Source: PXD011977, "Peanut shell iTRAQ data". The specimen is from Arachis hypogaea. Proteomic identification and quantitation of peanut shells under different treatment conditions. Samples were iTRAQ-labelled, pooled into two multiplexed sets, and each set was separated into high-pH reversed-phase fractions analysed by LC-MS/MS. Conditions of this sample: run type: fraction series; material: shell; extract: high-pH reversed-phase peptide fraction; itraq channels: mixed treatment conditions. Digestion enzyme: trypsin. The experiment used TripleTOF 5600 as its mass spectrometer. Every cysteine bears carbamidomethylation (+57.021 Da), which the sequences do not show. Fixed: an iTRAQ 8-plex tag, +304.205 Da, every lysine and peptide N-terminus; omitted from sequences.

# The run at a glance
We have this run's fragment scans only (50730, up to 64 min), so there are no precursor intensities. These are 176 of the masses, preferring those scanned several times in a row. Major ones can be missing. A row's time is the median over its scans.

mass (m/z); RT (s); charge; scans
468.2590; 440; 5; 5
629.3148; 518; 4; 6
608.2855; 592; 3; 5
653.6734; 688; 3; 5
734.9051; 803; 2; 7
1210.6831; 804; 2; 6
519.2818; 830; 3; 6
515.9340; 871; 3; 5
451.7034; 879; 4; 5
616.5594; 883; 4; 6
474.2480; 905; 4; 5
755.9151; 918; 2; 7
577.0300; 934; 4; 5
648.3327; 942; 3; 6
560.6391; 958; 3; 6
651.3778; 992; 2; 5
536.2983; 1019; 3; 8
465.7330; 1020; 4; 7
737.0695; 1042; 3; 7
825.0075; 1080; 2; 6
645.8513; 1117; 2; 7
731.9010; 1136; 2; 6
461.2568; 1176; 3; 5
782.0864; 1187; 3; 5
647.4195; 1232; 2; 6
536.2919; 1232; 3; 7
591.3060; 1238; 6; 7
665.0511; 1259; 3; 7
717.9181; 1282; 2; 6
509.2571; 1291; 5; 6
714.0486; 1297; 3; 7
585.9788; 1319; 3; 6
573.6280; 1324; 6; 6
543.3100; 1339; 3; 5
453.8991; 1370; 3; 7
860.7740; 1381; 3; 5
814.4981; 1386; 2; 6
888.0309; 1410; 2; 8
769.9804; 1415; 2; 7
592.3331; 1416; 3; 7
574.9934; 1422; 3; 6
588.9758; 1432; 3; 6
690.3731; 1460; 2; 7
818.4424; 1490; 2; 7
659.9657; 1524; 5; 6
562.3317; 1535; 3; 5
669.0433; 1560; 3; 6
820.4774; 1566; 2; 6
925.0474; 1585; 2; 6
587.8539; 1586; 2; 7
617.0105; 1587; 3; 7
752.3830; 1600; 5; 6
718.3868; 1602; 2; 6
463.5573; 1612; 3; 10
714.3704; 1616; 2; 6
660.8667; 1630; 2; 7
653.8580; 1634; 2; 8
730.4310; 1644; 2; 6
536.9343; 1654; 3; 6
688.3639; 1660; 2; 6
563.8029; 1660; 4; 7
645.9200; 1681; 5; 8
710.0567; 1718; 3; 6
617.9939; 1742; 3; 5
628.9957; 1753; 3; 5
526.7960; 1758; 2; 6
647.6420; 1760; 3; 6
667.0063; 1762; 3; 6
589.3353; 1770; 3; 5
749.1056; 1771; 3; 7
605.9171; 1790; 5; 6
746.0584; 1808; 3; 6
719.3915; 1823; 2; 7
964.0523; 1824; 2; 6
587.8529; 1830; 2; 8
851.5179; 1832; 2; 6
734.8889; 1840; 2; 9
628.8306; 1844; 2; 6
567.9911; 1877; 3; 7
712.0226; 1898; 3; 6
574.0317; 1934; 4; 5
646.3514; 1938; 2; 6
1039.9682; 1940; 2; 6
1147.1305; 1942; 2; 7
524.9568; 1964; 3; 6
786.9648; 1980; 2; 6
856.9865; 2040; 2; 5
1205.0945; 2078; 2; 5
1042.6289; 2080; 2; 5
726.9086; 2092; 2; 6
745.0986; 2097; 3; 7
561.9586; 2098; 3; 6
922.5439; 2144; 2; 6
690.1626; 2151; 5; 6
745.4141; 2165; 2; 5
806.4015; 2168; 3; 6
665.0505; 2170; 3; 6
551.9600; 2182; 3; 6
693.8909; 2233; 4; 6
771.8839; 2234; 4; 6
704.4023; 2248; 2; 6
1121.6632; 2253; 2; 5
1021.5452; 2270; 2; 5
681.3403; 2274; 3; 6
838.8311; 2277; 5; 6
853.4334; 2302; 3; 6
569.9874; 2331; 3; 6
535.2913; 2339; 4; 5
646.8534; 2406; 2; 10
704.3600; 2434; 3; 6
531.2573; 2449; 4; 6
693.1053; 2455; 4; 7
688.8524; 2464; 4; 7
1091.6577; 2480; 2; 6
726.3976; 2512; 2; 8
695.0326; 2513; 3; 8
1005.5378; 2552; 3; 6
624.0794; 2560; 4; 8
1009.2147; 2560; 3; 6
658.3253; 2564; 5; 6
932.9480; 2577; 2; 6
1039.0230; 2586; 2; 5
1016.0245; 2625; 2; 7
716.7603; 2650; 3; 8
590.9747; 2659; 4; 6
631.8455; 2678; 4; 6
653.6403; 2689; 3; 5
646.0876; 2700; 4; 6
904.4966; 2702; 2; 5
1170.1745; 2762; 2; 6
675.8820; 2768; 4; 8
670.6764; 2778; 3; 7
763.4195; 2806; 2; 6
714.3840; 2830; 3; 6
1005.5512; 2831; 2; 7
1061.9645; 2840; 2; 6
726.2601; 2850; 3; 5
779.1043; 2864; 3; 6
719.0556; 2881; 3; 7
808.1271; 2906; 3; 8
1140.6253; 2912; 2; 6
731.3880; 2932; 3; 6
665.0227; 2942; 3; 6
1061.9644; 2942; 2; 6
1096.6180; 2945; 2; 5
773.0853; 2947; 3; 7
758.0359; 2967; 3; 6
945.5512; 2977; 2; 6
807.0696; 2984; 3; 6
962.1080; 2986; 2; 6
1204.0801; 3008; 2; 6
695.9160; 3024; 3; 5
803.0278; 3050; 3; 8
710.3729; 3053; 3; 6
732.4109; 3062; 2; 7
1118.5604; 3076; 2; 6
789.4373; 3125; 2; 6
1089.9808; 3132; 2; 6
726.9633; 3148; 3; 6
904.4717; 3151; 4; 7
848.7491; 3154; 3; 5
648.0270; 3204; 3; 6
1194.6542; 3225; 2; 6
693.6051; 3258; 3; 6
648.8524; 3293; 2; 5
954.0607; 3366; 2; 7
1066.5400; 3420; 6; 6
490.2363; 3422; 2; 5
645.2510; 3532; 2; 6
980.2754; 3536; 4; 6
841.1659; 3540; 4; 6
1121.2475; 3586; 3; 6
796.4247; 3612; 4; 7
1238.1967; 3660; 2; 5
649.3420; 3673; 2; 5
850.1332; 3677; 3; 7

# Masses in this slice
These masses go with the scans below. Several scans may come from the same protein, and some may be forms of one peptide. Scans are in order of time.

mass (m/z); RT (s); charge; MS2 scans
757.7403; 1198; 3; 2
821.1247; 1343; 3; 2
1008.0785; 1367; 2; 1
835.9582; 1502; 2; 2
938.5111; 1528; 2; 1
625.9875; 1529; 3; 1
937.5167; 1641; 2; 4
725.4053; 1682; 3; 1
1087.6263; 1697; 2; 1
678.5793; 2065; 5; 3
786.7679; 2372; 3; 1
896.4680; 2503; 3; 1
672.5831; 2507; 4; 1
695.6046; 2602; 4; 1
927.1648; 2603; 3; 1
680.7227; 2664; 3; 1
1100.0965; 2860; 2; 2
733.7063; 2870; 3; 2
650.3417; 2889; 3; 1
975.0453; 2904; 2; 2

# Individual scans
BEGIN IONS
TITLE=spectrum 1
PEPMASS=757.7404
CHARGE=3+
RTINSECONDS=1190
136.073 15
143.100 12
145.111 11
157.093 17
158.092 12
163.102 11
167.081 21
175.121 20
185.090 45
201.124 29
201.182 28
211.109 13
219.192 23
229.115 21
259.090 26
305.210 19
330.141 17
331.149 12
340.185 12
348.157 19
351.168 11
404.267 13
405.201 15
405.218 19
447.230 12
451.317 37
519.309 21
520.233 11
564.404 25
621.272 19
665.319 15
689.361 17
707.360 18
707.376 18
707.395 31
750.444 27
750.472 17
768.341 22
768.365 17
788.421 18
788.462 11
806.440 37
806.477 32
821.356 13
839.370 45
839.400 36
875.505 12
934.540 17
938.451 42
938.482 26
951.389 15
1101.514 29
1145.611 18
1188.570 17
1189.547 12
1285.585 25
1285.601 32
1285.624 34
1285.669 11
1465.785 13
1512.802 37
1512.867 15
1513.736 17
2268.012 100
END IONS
Best candidate: VDTSVPIEQTM(ox)GELK, 90%
Fragment ions: 451.317 = y1 +K, 564.404 = y2 +L, 750.472 = y4 +GE, 1465.785 = y10, 519.309 = b2 +VD, 707.395 = b4 +TS

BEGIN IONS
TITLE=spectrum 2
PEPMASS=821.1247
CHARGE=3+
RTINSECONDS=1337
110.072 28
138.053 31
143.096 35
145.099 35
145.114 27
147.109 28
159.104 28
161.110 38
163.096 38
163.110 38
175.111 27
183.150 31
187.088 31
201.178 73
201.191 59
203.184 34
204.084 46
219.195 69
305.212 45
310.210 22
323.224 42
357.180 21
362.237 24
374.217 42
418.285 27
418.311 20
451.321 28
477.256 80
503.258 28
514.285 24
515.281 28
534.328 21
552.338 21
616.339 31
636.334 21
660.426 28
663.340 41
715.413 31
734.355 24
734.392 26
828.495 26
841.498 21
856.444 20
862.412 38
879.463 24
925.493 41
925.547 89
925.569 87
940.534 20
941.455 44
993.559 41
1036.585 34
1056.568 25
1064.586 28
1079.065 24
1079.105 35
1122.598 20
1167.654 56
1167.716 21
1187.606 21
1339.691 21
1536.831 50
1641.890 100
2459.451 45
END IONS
Best candidate: GDGEAQKLEPLVIEQAR, 99%
Fragment ions: 374.217 = y3 +QAR, 503.258 = y4 +E, 616.339 = y5 +I, 715.413 = y6 +V, 828.495 = y7 +L, 925.547 = y8 +P, 1167.654 = y10 +LE, 362.237 = b1 +G, 477.256 = b2 +D, 734.355 = b5 +GEA, 862.412 = b6 +Q, 1536.831 = b9 +KLE, 1036.585 = y9-H2O, 310.210 = int(PLV), 552.338 = int(PLVIE), 305.212 = cleaved tag

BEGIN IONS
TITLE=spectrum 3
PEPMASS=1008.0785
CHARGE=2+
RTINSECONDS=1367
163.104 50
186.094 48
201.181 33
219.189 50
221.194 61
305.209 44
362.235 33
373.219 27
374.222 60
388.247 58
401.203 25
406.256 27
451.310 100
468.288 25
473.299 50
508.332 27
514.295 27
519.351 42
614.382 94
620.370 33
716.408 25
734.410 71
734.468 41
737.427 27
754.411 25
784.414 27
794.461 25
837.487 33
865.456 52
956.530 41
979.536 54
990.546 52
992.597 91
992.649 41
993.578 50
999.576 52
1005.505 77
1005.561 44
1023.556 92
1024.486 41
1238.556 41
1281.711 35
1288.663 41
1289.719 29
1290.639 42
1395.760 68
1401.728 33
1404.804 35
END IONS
Best candidate: TLTNMGTPPAIYK, 99%
Fragment ions: 451.310 = y1 +K, 614.382 = y2 +Y, 992.597 = y6, 1281.711 = y9 +MGT, 1395.760 = y10 +N, 406.256 = b1 +T, 519.351 = b2 +L, 865.456 = b5 +TNM, 1023.556 = b7 +GT, 1288.663 = b10 +PPA, 716.408 = b4-H2O, 999.576 = p-NH3²⁺, 305.209 = cleaved tag

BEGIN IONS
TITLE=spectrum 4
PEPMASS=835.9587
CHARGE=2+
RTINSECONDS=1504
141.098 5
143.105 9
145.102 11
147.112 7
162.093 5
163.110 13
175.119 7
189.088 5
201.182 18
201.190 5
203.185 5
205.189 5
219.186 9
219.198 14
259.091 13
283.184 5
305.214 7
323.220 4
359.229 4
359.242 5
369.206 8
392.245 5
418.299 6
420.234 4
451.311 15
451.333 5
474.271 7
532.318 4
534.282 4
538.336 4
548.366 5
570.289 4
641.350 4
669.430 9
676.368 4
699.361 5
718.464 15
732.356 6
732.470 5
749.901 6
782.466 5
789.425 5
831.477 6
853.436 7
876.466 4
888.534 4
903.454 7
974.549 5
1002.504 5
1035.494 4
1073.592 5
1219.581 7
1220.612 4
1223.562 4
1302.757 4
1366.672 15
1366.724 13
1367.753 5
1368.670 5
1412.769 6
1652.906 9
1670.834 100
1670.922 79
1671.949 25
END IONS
Best candidate: SSGYGFVAFK, 90%
Fragment ions: 451.311 = y1 +K, 669.430 = y3 +AF, 392.245 = b1 +S, 699.361 = b4 +SGY, 903.454 = b6 +GF, 1002.504 = b7 +V, 1220.612 = b9 +AF, 305.214 = cleaved tag

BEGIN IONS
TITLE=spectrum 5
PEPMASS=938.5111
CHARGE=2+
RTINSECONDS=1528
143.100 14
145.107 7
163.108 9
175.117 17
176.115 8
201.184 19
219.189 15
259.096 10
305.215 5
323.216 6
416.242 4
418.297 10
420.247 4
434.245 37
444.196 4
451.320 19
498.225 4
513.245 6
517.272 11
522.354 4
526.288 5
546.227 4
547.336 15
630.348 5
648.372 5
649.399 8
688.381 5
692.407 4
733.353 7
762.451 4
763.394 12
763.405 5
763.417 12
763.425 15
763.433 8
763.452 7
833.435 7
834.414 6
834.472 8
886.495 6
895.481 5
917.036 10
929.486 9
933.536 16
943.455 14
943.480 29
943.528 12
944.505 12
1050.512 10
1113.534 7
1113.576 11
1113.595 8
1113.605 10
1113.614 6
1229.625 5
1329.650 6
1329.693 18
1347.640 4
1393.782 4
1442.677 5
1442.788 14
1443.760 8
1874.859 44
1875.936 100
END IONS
Best candidate: EITDAVPISEVAGDR, 90%
Fragment ions: 175.117 = y1 +R, 517.272 = y5, 733.353 = y7 +SE, 943.480 = y9 +PI, 1113.595 = y11 +AV, 1329.650 = y13 +TD, 547.336 = b2 +EI, 763.417 = b4 +TD, 933.536 = b6 +AV, 929.486 = p-H2O²⁺, 305.215 = cleaved tag

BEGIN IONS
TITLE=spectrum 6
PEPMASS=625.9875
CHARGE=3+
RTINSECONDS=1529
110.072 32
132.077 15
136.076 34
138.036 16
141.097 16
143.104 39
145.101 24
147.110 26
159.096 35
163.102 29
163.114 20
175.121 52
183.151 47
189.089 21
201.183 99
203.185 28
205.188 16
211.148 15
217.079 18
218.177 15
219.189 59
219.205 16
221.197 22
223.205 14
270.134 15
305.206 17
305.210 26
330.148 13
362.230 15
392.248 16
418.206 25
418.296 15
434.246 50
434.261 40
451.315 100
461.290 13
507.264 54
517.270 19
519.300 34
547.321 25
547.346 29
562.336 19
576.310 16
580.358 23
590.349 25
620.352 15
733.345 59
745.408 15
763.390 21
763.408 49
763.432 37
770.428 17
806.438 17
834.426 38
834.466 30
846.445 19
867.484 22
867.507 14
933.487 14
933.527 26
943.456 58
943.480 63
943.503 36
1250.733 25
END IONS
The same neutral mass as scan 5, at another charge and at about the same time. Recurring here: that scan's b2, b4, b6, y1, y5, y7 and y9.
Best candidate: EITDAVPISEVAGDR, 99%
Fragment ions: 175.121 = y1 +R, 418.206 = y4 +AGD, 517.270 = y5 +V, 733.345 = y7 +SE, 846.445 = y8 +I, 943.480 = y9 +P, 434.261 = b1 +E, 547.346 = b2 +I, 763.408 = b4 +TD, 834.466 = b5 +A, 933.527 = b6 +V, 330.148 = y3-NH3, 745.408 = b4-H2O

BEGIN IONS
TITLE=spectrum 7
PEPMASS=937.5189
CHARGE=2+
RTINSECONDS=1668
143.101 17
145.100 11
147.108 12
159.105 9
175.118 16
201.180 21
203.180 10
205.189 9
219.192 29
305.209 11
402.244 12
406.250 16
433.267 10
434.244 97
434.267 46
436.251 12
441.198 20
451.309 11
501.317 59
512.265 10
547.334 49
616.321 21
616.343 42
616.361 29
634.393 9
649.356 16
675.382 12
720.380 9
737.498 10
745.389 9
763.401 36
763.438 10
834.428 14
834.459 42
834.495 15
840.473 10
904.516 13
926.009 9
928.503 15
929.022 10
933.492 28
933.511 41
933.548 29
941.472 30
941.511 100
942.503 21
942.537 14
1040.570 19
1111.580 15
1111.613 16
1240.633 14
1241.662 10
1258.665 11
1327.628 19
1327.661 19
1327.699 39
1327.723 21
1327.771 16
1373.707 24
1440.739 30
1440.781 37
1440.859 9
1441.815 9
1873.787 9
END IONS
Best candidate: EISEAVPIDDVAGVR, 99%
Fragment ions: 175.118 = y1 +R, 402.244 = y4 +AGV, 501.317 = y5 +V, 616.343 = y6 +D, 941.511 = y9 +PID, 1040.570 = y10 +V, 1111.613 = y11 +A, 1240.633 = y12 +E, 1327.699 = y13 +S, 1440.781 = y14 +I, 547.334 = b2 +EI, 763.401 = b4 +SE, 834.459 = b5 +A, 933.511 = b6 +V, 1258.665 = b9 +PID, 1373.707 = b10 +D, 616.361 = b3-H2O, 745.389 = b4-H2O, 928.503 = p-H2O²⁺, 441.198 = int(PIDD), 305.209 = cleaved tag

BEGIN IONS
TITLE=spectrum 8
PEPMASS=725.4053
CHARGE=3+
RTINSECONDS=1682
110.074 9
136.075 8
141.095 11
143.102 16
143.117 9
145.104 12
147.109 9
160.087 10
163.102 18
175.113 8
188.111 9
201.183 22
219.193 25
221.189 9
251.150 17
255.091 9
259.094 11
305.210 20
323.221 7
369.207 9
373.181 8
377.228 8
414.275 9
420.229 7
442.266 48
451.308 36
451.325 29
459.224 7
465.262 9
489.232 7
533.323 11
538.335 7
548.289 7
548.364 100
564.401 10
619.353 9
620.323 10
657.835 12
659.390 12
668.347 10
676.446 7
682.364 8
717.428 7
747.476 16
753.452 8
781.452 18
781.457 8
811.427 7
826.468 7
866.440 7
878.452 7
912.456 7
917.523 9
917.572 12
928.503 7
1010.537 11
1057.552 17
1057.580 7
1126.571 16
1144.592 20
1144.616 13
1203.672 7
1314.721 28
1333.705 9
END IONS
Best candidate: HPELFESLGIAQPK, 99%
Fragment ions: 451.325 = y1 +K, 548.364 = y2 +P, 747.476 = y4 +AQ, 917.572 = y6 +GI, 442.266 = b1 +H, 781.452 = b4 +PEL, 928.503 = b5 +F, 1057.552 = b6 +E, 1144.592 = b7 +S, 1314.721 = b9 +LG, 659.390 = y3-NH3, 1126.571 = b7-H2O, 414.275 = a1, 753.452 = a4, 110.074 = H immonium, 305.210 = cleaved tag

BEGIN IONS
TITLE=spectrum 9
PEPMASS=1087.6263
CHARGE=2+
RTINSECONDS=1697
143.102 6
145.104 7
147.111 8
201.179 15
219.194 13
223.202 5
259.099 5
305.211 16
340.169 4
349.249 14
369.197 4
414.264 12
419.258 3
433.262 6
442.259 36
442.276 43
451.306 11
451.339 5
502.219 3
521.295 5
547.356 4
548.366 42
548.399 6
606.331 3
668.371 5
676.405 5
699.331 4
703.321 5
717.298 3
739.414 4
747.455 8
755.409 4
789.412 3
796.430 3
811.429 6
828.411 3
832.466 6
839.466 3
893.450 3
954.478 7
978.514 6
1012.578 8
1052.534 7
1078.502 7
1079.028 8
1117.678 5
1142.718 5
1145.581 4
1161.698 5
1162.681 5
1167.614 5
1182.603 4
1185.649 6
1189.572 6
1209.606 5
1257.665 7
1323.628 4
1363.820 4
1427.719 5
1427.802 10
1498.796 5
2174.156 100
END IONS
Best candidate: HPELFESLGIAQPK, 99%
Fragment ions: 451.306 = y1 +K, 548.366 = y2 +P, 747.455 = y4 +AQ, 1117.678 = y8, 442.276 = b1 +H, 668.371 = b3 +PE, 1257.665 = b8, 1427.802 = b10 +GI, 1498.796 = b11 +A, 703.321 = int(PELFES), 305.211 = cleaved tag

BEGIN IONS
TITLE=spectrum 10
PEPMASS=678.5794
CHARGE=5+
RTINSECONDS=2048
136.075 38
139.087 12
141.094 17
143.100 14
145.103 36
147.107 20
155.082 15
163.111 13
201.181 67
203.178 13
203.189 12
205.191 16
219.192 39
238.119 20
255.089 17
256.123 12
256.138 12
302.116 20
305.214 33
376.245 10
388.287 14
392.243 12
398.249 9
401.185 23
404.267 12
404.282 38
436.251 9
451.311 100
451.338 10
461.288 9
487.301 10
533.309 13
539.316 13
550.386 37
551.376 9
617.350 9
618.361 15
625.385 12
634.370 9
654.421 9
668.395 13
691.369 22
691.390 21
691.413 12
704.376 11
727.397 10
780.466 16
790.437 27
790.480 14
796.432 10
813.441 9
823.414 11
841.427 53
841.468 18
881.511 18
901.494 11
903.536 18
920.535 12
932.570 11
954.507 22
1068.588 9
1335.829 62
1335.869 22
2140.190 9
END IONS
Best candidate: VETGVLKPGM(ox)VVTFGPTGLTTEVK, 90%
Fragment ions: 451.311 = y1 +K, 550.386 = y2 +V, 780.466 = y4 +TE, 881.511 = y5 +T, 727.397 = y11²⁺, 404.282 = b1 +V, 533.309 = b2 +E, 634.370 = b3 +T, 691.390 = b4 +G, 790.437 = b5 +V, 903.536 = b6 +L, 1335.829 = b7 +K, 2140.190 = b15

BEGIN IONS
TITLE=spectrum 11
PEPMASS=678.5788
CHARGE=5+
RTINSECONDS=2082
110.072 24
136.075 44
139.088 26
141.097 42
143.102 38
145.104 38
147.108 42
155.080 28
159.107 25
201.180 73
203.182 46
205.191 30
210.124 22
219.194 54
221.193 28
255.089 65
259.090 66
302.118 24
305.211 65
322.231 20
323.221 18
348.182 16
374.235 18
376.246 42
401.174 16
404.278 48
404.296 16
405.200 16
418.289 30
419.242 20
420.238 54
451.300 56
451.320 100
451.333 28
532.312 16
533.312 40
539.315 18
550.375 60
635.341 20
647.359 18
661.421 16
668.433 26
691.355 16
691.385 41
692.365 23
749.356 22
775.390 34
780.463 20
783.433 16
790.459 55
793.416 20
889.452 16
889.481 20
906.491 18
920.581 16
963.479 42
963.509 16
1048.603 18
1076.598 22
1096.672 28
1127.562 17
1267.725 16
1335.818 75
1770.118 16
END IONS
Same precursor as scan 10. Shared peaks include scan 10's b1, b2, b4, b7, y1, y2 and y4.
Best candidate: VETGVLKPGM(ox)VVTFGPTGLTTEVK, 90%
Fragment ions: 451.320 = y1 +K, 550.375 = y2 +V, 780.463 = y4 +TE, 404.278 = b1 +V, 533.312 = b2 +E, 691.385 = b4 +TG, 790.459 = b5 +V, 1335.818 = b7 +LK, 668.433 = b7²⁺, 661.421 = y3-H2O, 305.211 = cleaved tag

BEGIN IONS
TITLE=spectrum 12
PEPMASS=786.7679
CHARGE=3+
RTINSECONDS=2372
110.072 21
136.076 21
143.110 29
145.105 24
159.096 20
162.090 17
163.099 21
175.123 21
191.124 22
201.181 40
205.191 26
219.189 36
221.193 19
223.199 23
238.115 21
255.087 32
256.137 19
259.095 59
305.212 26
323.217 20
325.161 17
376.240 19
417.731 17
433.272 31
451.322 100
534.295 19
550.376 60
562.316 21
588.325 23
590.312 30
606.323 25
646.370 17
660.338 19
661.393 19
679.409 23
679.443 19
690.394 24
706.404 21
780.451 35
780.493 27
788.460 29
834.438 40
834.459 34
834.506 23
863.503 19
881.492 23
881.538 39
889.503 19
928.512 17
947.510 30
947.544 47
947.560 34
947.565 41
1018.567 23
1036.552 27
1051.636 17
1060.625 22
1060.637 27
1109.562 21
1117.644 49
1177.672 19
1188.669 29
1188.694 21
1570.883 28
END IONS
Best candidate: PGM(ox)VVTFGPTGLTTEVK, 45%
Fragment ions: 451.322 = y1 +K, 550.376 = y2 +V, 679.443 = y3 +E, 780.493 = y4 +T, 881.538 = y5 +T, 1051.636 = y7 +GL, 606.323 = b3 +PGM(ox), 863.503 = y5-H2O, 588.325 = b3-H2O, 1188.669 = b9-H2O

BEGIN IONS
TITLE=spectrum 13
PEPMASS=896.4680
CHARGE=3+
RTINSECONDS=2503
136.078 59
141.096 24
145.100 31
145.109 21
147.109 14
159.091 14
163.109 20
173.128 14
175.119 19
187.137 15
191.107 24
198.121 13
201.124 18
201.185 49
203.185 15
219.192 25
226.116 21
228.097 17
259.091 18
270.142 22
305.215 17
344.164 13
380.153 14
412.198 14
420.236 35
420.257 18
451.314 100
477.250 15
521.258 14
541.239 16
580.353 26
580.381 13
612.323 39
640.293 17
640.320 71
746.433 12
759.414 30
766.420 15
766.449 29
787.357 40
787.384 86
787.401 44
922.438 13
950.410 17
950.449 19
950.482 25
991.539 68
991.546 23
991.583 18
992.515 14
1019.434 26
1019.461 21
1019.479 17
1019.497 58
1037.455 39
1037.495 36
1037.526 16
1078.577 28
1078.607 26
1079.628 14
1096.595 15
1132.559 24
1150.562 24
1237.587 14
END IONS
Best candidate: DGYFYSISASTLSPQWEK, 99%
Fragment ions: 451.314 = y1 +K, 580.353 = y2 +E, 766.449 = y3 +W, 991.546 = y5 +PQ, 1078.577 = y6 +S, 420.236 = b1 +D, 477.250 = b2 +G, 640.320 = b3 +Y, 787.401 = b4 +F, 950.449 = b5 +Y, 1037.495 = b6 +S, 1150.562 = b7 +I, 1237.587 = b8 +S, 1019.479 = b6-H2O, 1132.559 = b7-H2O, 612.323 = a3, 412.198 = int(PQW), 541.239 = int(PQWE), 136.078 = Y immonium, 159.091 = W immonium

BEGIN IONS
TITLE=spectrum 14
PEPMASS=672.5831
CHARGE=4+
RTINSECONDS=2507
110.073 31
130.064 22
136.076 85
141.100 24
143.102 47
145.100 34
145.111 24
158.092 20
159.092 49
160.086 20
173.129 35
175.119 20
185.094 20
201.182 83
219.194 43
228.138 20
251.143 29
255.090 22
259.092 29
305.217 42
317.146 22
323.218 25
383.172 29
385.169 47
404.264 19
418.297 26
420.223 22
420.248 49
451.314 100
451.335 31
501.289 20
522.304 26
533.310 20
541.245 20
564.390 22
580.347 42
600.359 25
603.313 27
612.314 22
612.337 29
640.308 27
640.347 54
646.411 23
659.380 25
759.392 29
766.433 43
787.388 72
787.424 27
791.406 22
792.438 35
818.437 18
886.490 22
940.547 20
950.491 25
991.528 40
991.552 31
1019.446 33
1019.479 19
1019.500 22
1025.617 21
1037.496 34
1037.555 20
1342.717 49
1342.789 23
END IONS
The same neutral mass as scan 13, in a different charge state and at about the same time. Shared peaks include that scan's b4, b6, y1, y3 and y5.
Best candidate: DGYFYSISASTLSPQWEK, 90%
Fragment ions: 451.314 = y1 +K, 766.433 = y3 +WE, 991.552 = y5 +PQ, 420.248 = b1 +D, 787.388 = b4 +GYF, 1037.496 = b6 +YS, 1019.479 = b6-H2O, 612.337 = a3, 759.392 = a4, 136.076 = Y immonium, 159.092 = W immonium

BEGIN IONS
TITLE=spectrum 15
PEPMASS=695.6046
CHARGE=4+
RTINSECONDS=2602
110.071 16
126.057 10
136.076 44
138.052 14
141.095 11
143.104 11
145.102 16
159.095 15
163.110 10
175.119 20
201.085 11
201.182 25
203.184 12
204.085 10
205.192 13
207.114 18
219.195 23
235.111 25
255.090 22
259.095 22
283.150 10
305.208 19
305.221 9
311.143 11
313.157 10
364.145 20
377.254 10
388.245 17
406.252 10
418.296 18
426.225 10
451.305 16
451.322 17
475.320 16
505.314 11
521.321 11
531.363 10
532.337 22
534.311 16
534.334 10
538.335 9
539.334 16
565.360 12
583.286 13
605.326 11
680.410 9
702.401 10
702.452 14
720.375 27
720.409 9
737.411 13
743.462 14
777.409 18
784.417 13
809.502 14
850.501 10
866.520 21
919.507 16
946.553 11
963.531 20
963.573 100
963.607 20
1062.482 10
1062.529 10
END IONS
Best candidate: TQADGESSLFYAEIPGGTILLHR, 90%
Fragment ions: 175.119 = y1 +R, 809.502 = y7, 866.520 = y8 +G, 963.573 = y9 +P, 720.409 = y13²⁺, 406.252 = b1 +T, 534.311 = b2 +Q, 720.375 = b4 +AD, 777.409 = b5 +G, 521.321 = y4-NH3, 946.553 = y9-NH3, 1062.482 = b8-H2O, 110.071 = H immonium, 136.076 = Y immonium

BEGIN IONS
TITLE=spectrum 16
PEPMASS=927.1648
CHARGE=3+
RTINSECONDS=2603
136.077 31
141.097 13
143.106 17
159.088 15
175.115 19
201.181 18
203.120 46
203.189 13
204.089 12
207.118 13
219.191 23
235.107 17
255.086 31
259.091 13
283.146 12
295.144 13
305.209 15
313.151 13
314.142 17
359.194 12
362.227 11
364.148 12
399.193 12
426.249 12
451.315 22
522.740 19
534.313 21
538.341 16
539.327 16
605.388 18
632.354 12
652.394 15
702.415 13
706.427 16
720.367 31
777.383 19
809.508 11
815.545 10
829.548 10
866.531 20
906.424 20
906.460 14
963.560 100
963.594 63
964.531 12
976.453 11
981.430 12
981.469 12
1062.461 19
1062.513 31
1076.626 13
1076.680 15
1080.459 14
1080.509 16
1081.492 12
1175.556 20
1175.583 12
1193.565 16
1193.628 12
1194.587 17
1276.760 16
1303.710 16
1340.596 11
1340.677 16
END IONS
The same neutral mass as scan 15, at another charge and at about the same time. Recurring here: scan 15's b2, y7, y8 and y9.
Best candidate: TQADGESSLFYAEIPGGTILLHR, 90%
Fragment ions: 538.341 = y4, 809.508 = y7 +GTI, 866.531 = y8 +G, 963.560 = y9 +P, 1076.680 = y10 +I, 1276.760 = y12 +AE, 534.313 = b2 +TQ, 906.460 = b6, 1080.509 = b8 +SS, 1193.628 = b9 +L, 1340.677 = b10 +F, 976.453 = b7-NH3, 1062.513 = b8-H2O, 1175.583 = b9-H2O, 313.151 = int(PGGT), 539.327 = int(PGGTIL), 136.077 = Y immonium

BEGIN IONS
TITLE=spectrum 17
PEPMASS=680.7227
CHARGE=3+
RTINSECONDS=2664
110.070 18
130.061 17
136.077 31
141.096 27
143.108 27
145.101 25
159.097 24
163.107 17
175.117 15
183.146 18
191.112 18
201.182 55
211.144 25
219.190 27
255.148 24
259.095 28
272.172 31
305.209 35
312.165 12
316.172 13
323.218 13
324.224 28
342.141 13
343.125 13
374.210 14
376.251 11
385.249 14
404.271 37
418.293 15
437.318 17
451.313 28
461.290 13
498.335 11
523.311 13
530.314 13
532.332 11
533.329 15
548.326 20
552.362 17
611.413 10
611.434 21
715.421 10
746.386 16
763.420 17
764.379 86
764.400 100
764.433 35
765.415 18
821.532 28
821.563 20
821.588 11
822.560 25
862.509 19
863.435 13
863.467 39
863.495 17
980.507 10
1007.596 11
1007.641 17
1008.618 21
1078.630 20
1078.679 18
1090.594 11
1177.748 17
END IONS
Best candidate: VGSTDVVAGEPLLLLPR, 99%
Fragment ions: 175.117 = y1 +R, 272.172 = y2 +P, 385.249 = y3 +L, 498.335 = y4 +L, 611.434 = y5 +L, 821.563 = y7 +PL, 1007.641 = y9 +GE, 1078.679 = y10 +A, 1177.748 = y11 +V, 404.271 = b1 +V, 461.290 = b2 +G, 548.326 = b3 +S, 764.400 = b5 +TD, 863.467 = b6 +V, 1090.594 = b9 +VAG, 255.148 = y2-NH3, 530.314 = b3-H2O, 746.386 = b5-H2O, 324.224 = int(PLL), 305.209 = cleaved tag

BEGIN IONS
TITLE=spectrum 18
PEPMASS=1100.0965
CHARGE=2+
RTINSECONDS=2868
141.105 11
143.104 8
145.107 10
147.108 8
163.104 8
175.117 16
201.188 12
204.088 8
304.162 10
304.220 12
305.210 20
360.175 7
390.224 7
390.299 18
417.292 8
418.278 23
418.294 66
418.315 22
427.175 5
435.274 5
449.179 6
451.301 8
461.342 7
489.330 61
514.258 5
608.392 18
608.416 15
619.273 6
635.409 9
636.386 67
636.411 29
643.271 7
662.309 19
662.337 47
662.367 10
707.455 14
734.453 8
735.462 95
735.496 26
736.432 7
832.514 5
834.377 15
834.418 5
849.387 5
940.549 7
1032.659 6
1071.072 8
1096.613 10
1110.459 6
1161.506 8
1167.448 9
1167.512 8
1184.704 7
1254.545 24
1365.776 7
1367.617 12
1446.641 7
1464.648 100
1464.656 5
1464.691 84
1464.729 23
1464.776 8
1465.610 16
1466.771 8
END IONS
Best candidate: IAFVPISGFEGDNMIER, 99%
Fragment ions: 175.117 = y1 +R, 304.162 = y2 +E, 662.337 = y5 +NMI, 834.377 = y7 +GD, 1167.512 = y10 +GFE, 1254.545 = y11 +S, 1367.617 = y12 +I, 1464.691 = y13 +P, 418.294 = b1 +I, 489.330 = b2 +A, 636.411 = b3 +F, 735.462 = b4 +V, 832.514 = b5 +P, 1032.659 = b7 +IS, 1365.776 = b10 +GFE, 619.273 = y11-NH3²⁺, 1446.641 = y13-H2O, 390.299 = a1, 461.342 = a2, 608.416 = a3

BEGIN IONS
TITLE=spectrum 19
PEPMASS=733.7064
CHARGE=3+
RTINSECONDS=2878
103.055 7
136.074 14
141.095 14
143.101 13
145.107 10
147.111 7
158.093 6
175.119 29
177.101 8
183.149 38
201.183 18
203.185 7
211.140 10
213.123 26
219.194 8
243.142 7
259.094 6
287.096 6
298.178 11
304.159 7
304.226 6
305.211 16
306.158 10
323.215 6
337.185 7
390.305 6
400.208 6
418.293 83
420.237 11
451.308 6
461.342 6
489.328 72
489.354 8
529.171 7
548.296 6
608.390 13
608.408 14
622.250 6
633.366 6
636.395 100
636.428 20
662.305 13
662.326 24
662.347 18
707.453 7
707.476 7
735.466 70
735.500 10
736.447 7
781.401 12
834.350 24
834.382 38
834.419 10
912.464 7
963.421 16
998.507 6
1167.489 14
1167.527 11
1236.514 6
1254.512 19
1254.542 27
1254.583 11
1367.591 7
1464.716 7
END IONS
The same neutral mass as scan 18, in a different charge state and at about the same time. Recurring here: scan 18's b2, b4, y1, y2, y5, y7, y10 and y11.
Best candidate: IAFVPISGFEGDNMIER, 99%
Fragment ions: 175.119 = y1 +R, 304.159 = y2 +E, 548.296 = y4 +MI, 662.326 = y5 +N, 834.382 = y7 +GD, 963.421 = y8 +E, 1167.527 = y10 +GF, 1254.542 = y11 +S, 418.293 = b1 +I, 489.328 = b2 +A, 636.395 = b3 +F, 735.466 = b4 +V, 158.093 = y1-NH3, 1236.514 = y11-H2O, 390.305 = a1, 461.342 = a2, 608.408 = a3, 707.476 = a4, 287.096 = int(GDN), 298.178 = int(PIS), 305.211 = cleaved tag

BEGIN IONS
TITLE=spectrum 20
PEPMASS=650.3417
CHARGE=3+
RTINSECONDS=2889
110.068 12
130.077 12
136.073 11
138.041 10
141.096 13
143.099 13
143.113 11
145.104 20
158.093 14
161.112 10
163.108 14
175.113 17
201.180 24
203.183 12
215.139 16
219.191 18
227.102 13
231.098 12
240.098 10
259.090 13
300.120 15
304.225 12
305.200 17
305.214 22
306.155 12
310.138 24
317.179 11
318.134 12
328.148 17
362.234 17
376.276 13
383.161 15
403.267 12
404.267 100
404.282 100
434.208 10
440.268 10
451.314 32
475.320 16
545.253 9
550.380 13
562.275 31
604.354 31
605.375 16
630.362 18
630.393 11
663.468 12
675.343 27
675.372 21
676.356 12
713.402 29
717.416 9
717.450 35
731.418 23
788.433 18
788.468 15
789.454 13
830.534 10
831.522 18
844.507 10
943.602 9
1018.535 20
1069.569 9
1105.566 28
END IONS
Best candidate: VPETLSTEILQQMR, 99%
Fragment ions: 306.155 = y2 +MR, 562.275 = y4 +QQ, 675.372 = y5 +L, 788.433 = y6 +I, 1018.535 = y8 +TE, 1105.566 = y9 +S, 404.282 = b1 +V, 731.418 = b4 +PET, 844.507 = b5 +L, 158.093 = y1-NH3, 545.253 = y4-NH3, 713.402 = b4-H2O, 310.138 = int(PET-H2O), 328.148 = int(PET), 305.214 = cleaved tag

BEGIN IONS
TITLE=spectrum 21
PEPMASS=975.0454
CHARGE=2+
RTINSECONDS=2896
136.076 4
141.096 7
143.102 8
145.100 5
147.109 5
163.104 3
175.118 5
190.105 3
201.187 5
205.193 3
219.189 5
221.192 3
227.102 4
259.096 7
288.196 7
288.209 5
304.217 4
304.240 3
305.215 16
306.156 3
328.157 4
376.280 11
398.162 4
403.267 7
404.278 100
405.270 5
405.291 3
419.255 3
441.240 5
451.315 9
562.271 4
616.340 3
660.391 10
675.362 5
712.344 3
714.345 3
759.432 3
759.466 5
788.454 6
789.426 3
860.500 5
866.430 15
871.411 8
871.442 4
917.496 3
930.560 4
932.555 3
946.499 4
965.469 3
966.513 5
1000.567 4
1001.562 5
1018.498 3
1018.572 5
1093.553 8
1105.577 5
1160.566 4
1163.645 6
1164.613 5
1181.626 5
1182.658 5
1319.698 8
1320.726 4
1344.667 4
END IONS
Same neutral mass as scan 20, at another charge and at about the same time. Recurring here: that scan's b1, y2, y4, y5 and y9.
Best candidate: VPETLSTEILQQMR, 99%
Fragment ions: 175.118 = y1 +R, 306.156 = y2 +M, 562.271 = y4 +QQ, 675.362 = y5 +L, 788.454 = y6 +I, 917.496 = y7 +E, 1105.577 = y9 +ST, 1319.698 = y11 +TL, 404.278 = b1 +V, 376.280 = a1, 966.513 = p-NH3²⁺, 305.215 = cleaved tag

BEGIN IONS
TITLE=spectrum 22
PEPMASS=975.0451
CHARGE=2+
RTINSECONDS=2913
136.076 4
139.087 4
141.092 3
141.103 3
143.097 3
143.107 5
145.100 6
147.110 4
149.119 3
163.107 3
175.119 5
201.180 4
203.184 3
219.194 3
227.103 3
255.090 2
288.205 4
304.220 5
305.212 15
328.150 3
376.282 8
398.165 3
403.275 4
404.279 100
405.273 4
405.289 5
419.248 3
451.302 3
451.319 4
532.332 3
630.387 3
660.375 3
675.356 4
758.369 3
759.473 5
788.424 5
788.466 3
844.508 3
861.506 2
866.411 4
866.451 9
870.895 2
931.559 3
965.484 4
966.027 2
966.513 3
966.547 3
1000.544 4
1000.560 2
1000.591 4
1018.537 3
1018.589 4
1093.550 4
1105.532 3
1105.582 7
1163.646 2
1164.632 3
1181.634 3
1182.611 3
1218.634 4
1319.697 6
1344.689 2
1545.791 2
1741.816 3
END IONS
Same precursor as scan 21 and at about the same time. Recurring here: scan 21's b1, y1, y5, y9 and y11.
Best candidate: VPETLSTEILQQMR, 99%
Fragment ions: 175.119 = y1 +R, 675.356 = y5, 1018.537 = y8 +TEI, 1105.582 = y9 +S, 1218.634 = y10 +L, 1319.697 = y11 +T, 1545.791 = y13 +PE, 404.279 = b1 +V, 630.387 = b3 +PE, 844.508 = b5 +TL, 376.282 = a1, 966.027 = p-H2O²⁺, 966.513 = p-NH3²⁺, 227.103 = int(PE), 328.150 = int(PET), 305.212 = cleaved tag

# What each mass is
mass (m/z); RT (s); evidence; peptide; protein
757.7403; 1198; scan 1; VDTSVPIEQTM(ox)GELK; NADP-dependent oxidoreductase domain-containing protein (A0A445CNX1)
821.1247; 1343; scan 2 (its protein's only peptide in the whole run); GDGEAQKLEPLVIEQAR; Sigma 54 modulation/S30EA ribosomal protein C-terminal domain-containing protein (A0A445B6D1) (rests on one peptide)
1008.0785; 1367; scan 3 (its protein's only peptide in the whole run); TLTNMGTPPAIYK; Subtilisin-like protease SBT1.7 (A0A445BUN6) (rests on one peptide)
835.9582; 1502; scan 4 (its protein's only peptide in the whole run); SSGYGFVAFK; RRM domain-containing protein (A0A445BTI0) (rests on one peptide)
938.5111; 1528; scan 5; EITDAVPISEVAGDR; NADP-dependent oxidoreductase domain-containing protein (A0A445CNX1)
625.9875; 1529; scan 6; EITDAVPISEVAGDR; NADP-dependent oxidoreductase domain-containing protein (A0A445CNX1)
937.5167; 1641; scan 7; EISEAVPIDDVAGVR; NADP-dependent oxidoreductase domain-containing protein (A0A445CNX1)
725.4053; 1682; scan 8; HPELFESLGIAQPK; AAA+ ATPase domain-containing protein (A0A445DL53)
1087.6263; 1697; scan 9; HPELFESLGIAQPK; AAA+ ATPase domain-containing protein (A0A445DL53)
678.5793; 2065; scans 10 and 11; VETGVLKPGM(ox)VVTFGPTGLTTEVK; Elongation factor 1-alpha (A0A445BD10)
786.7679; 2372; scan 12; PGM(ox)VVTFGPTGLTTEVK (only a guess); Elongation factor 1-alpha (A0A445BD10), if the peptide is right
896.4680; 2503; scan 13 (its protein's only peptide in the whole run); DGYFYSISASTLSPQWEK; PsbP C-terminal domain-containing protein (A0A445C0E1) (rests on one peptide)
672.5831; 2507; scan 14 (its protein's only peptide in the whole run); DGYFYSISASTLSPQWEK; PsbP C-terminal domain-containing protein (A0A445C0E1) (rests on one peptide)
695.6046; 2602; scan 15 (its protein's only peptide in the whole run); TQADGESSLFYAEIPGGTILLHR; C3H1-type domain-containing protein (A0A445ENX2) (rests on one peptide)
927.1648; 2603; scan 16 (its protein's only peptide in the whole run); TQADGESSLFYAEIPGGTILLHR; C3H1-type domain-containing protein (A0A445ENX2) (rests on one peptide)
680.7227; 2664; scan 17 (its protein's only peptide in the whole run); VGSTDVVAGEPLLLLPR; Ribosomal protein S1 (A0A444XMT3) (rests on one peptide)
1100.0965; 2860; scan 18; IAFVPISGFEGDNMIER; Elongation factor 1-alpha (A0A445BD10)
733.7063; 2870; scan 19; IAFVPISGFEGDNMIER; Elongation factor 1-alpha (A0A445BD10)
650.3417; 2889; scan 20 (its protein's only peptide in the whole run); VPETLSTEILQQMR; NAD(P)H dehydrogenase (quinone) (A0A444WS95) (rests on one peptide)
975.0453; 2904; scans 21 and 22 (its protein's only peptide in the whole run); VPETLSTEILQQMR; NAD(P)H dehydrogenase (quinone) (A0A444WS95) (rests on one peptide)

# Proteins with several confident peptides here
- Scans 1, 5, 6 and 7: 3 peptides of NADP-dependent oxidoreductase domain-containing protein (Ahy_A06g027506, A0A445CNX1). These scans cover residues 137-151, 974-988 and 1327-1341 of its 1361 residues.
- Scans 10, 11, 18 and 19: 2 peptides of Elongation factor 1-alpha (Ahy_A09g041498, A0A445BD10). These scans cover residues 197-213 and 264-287 of its 456 residues. Scan 12 may belong here too.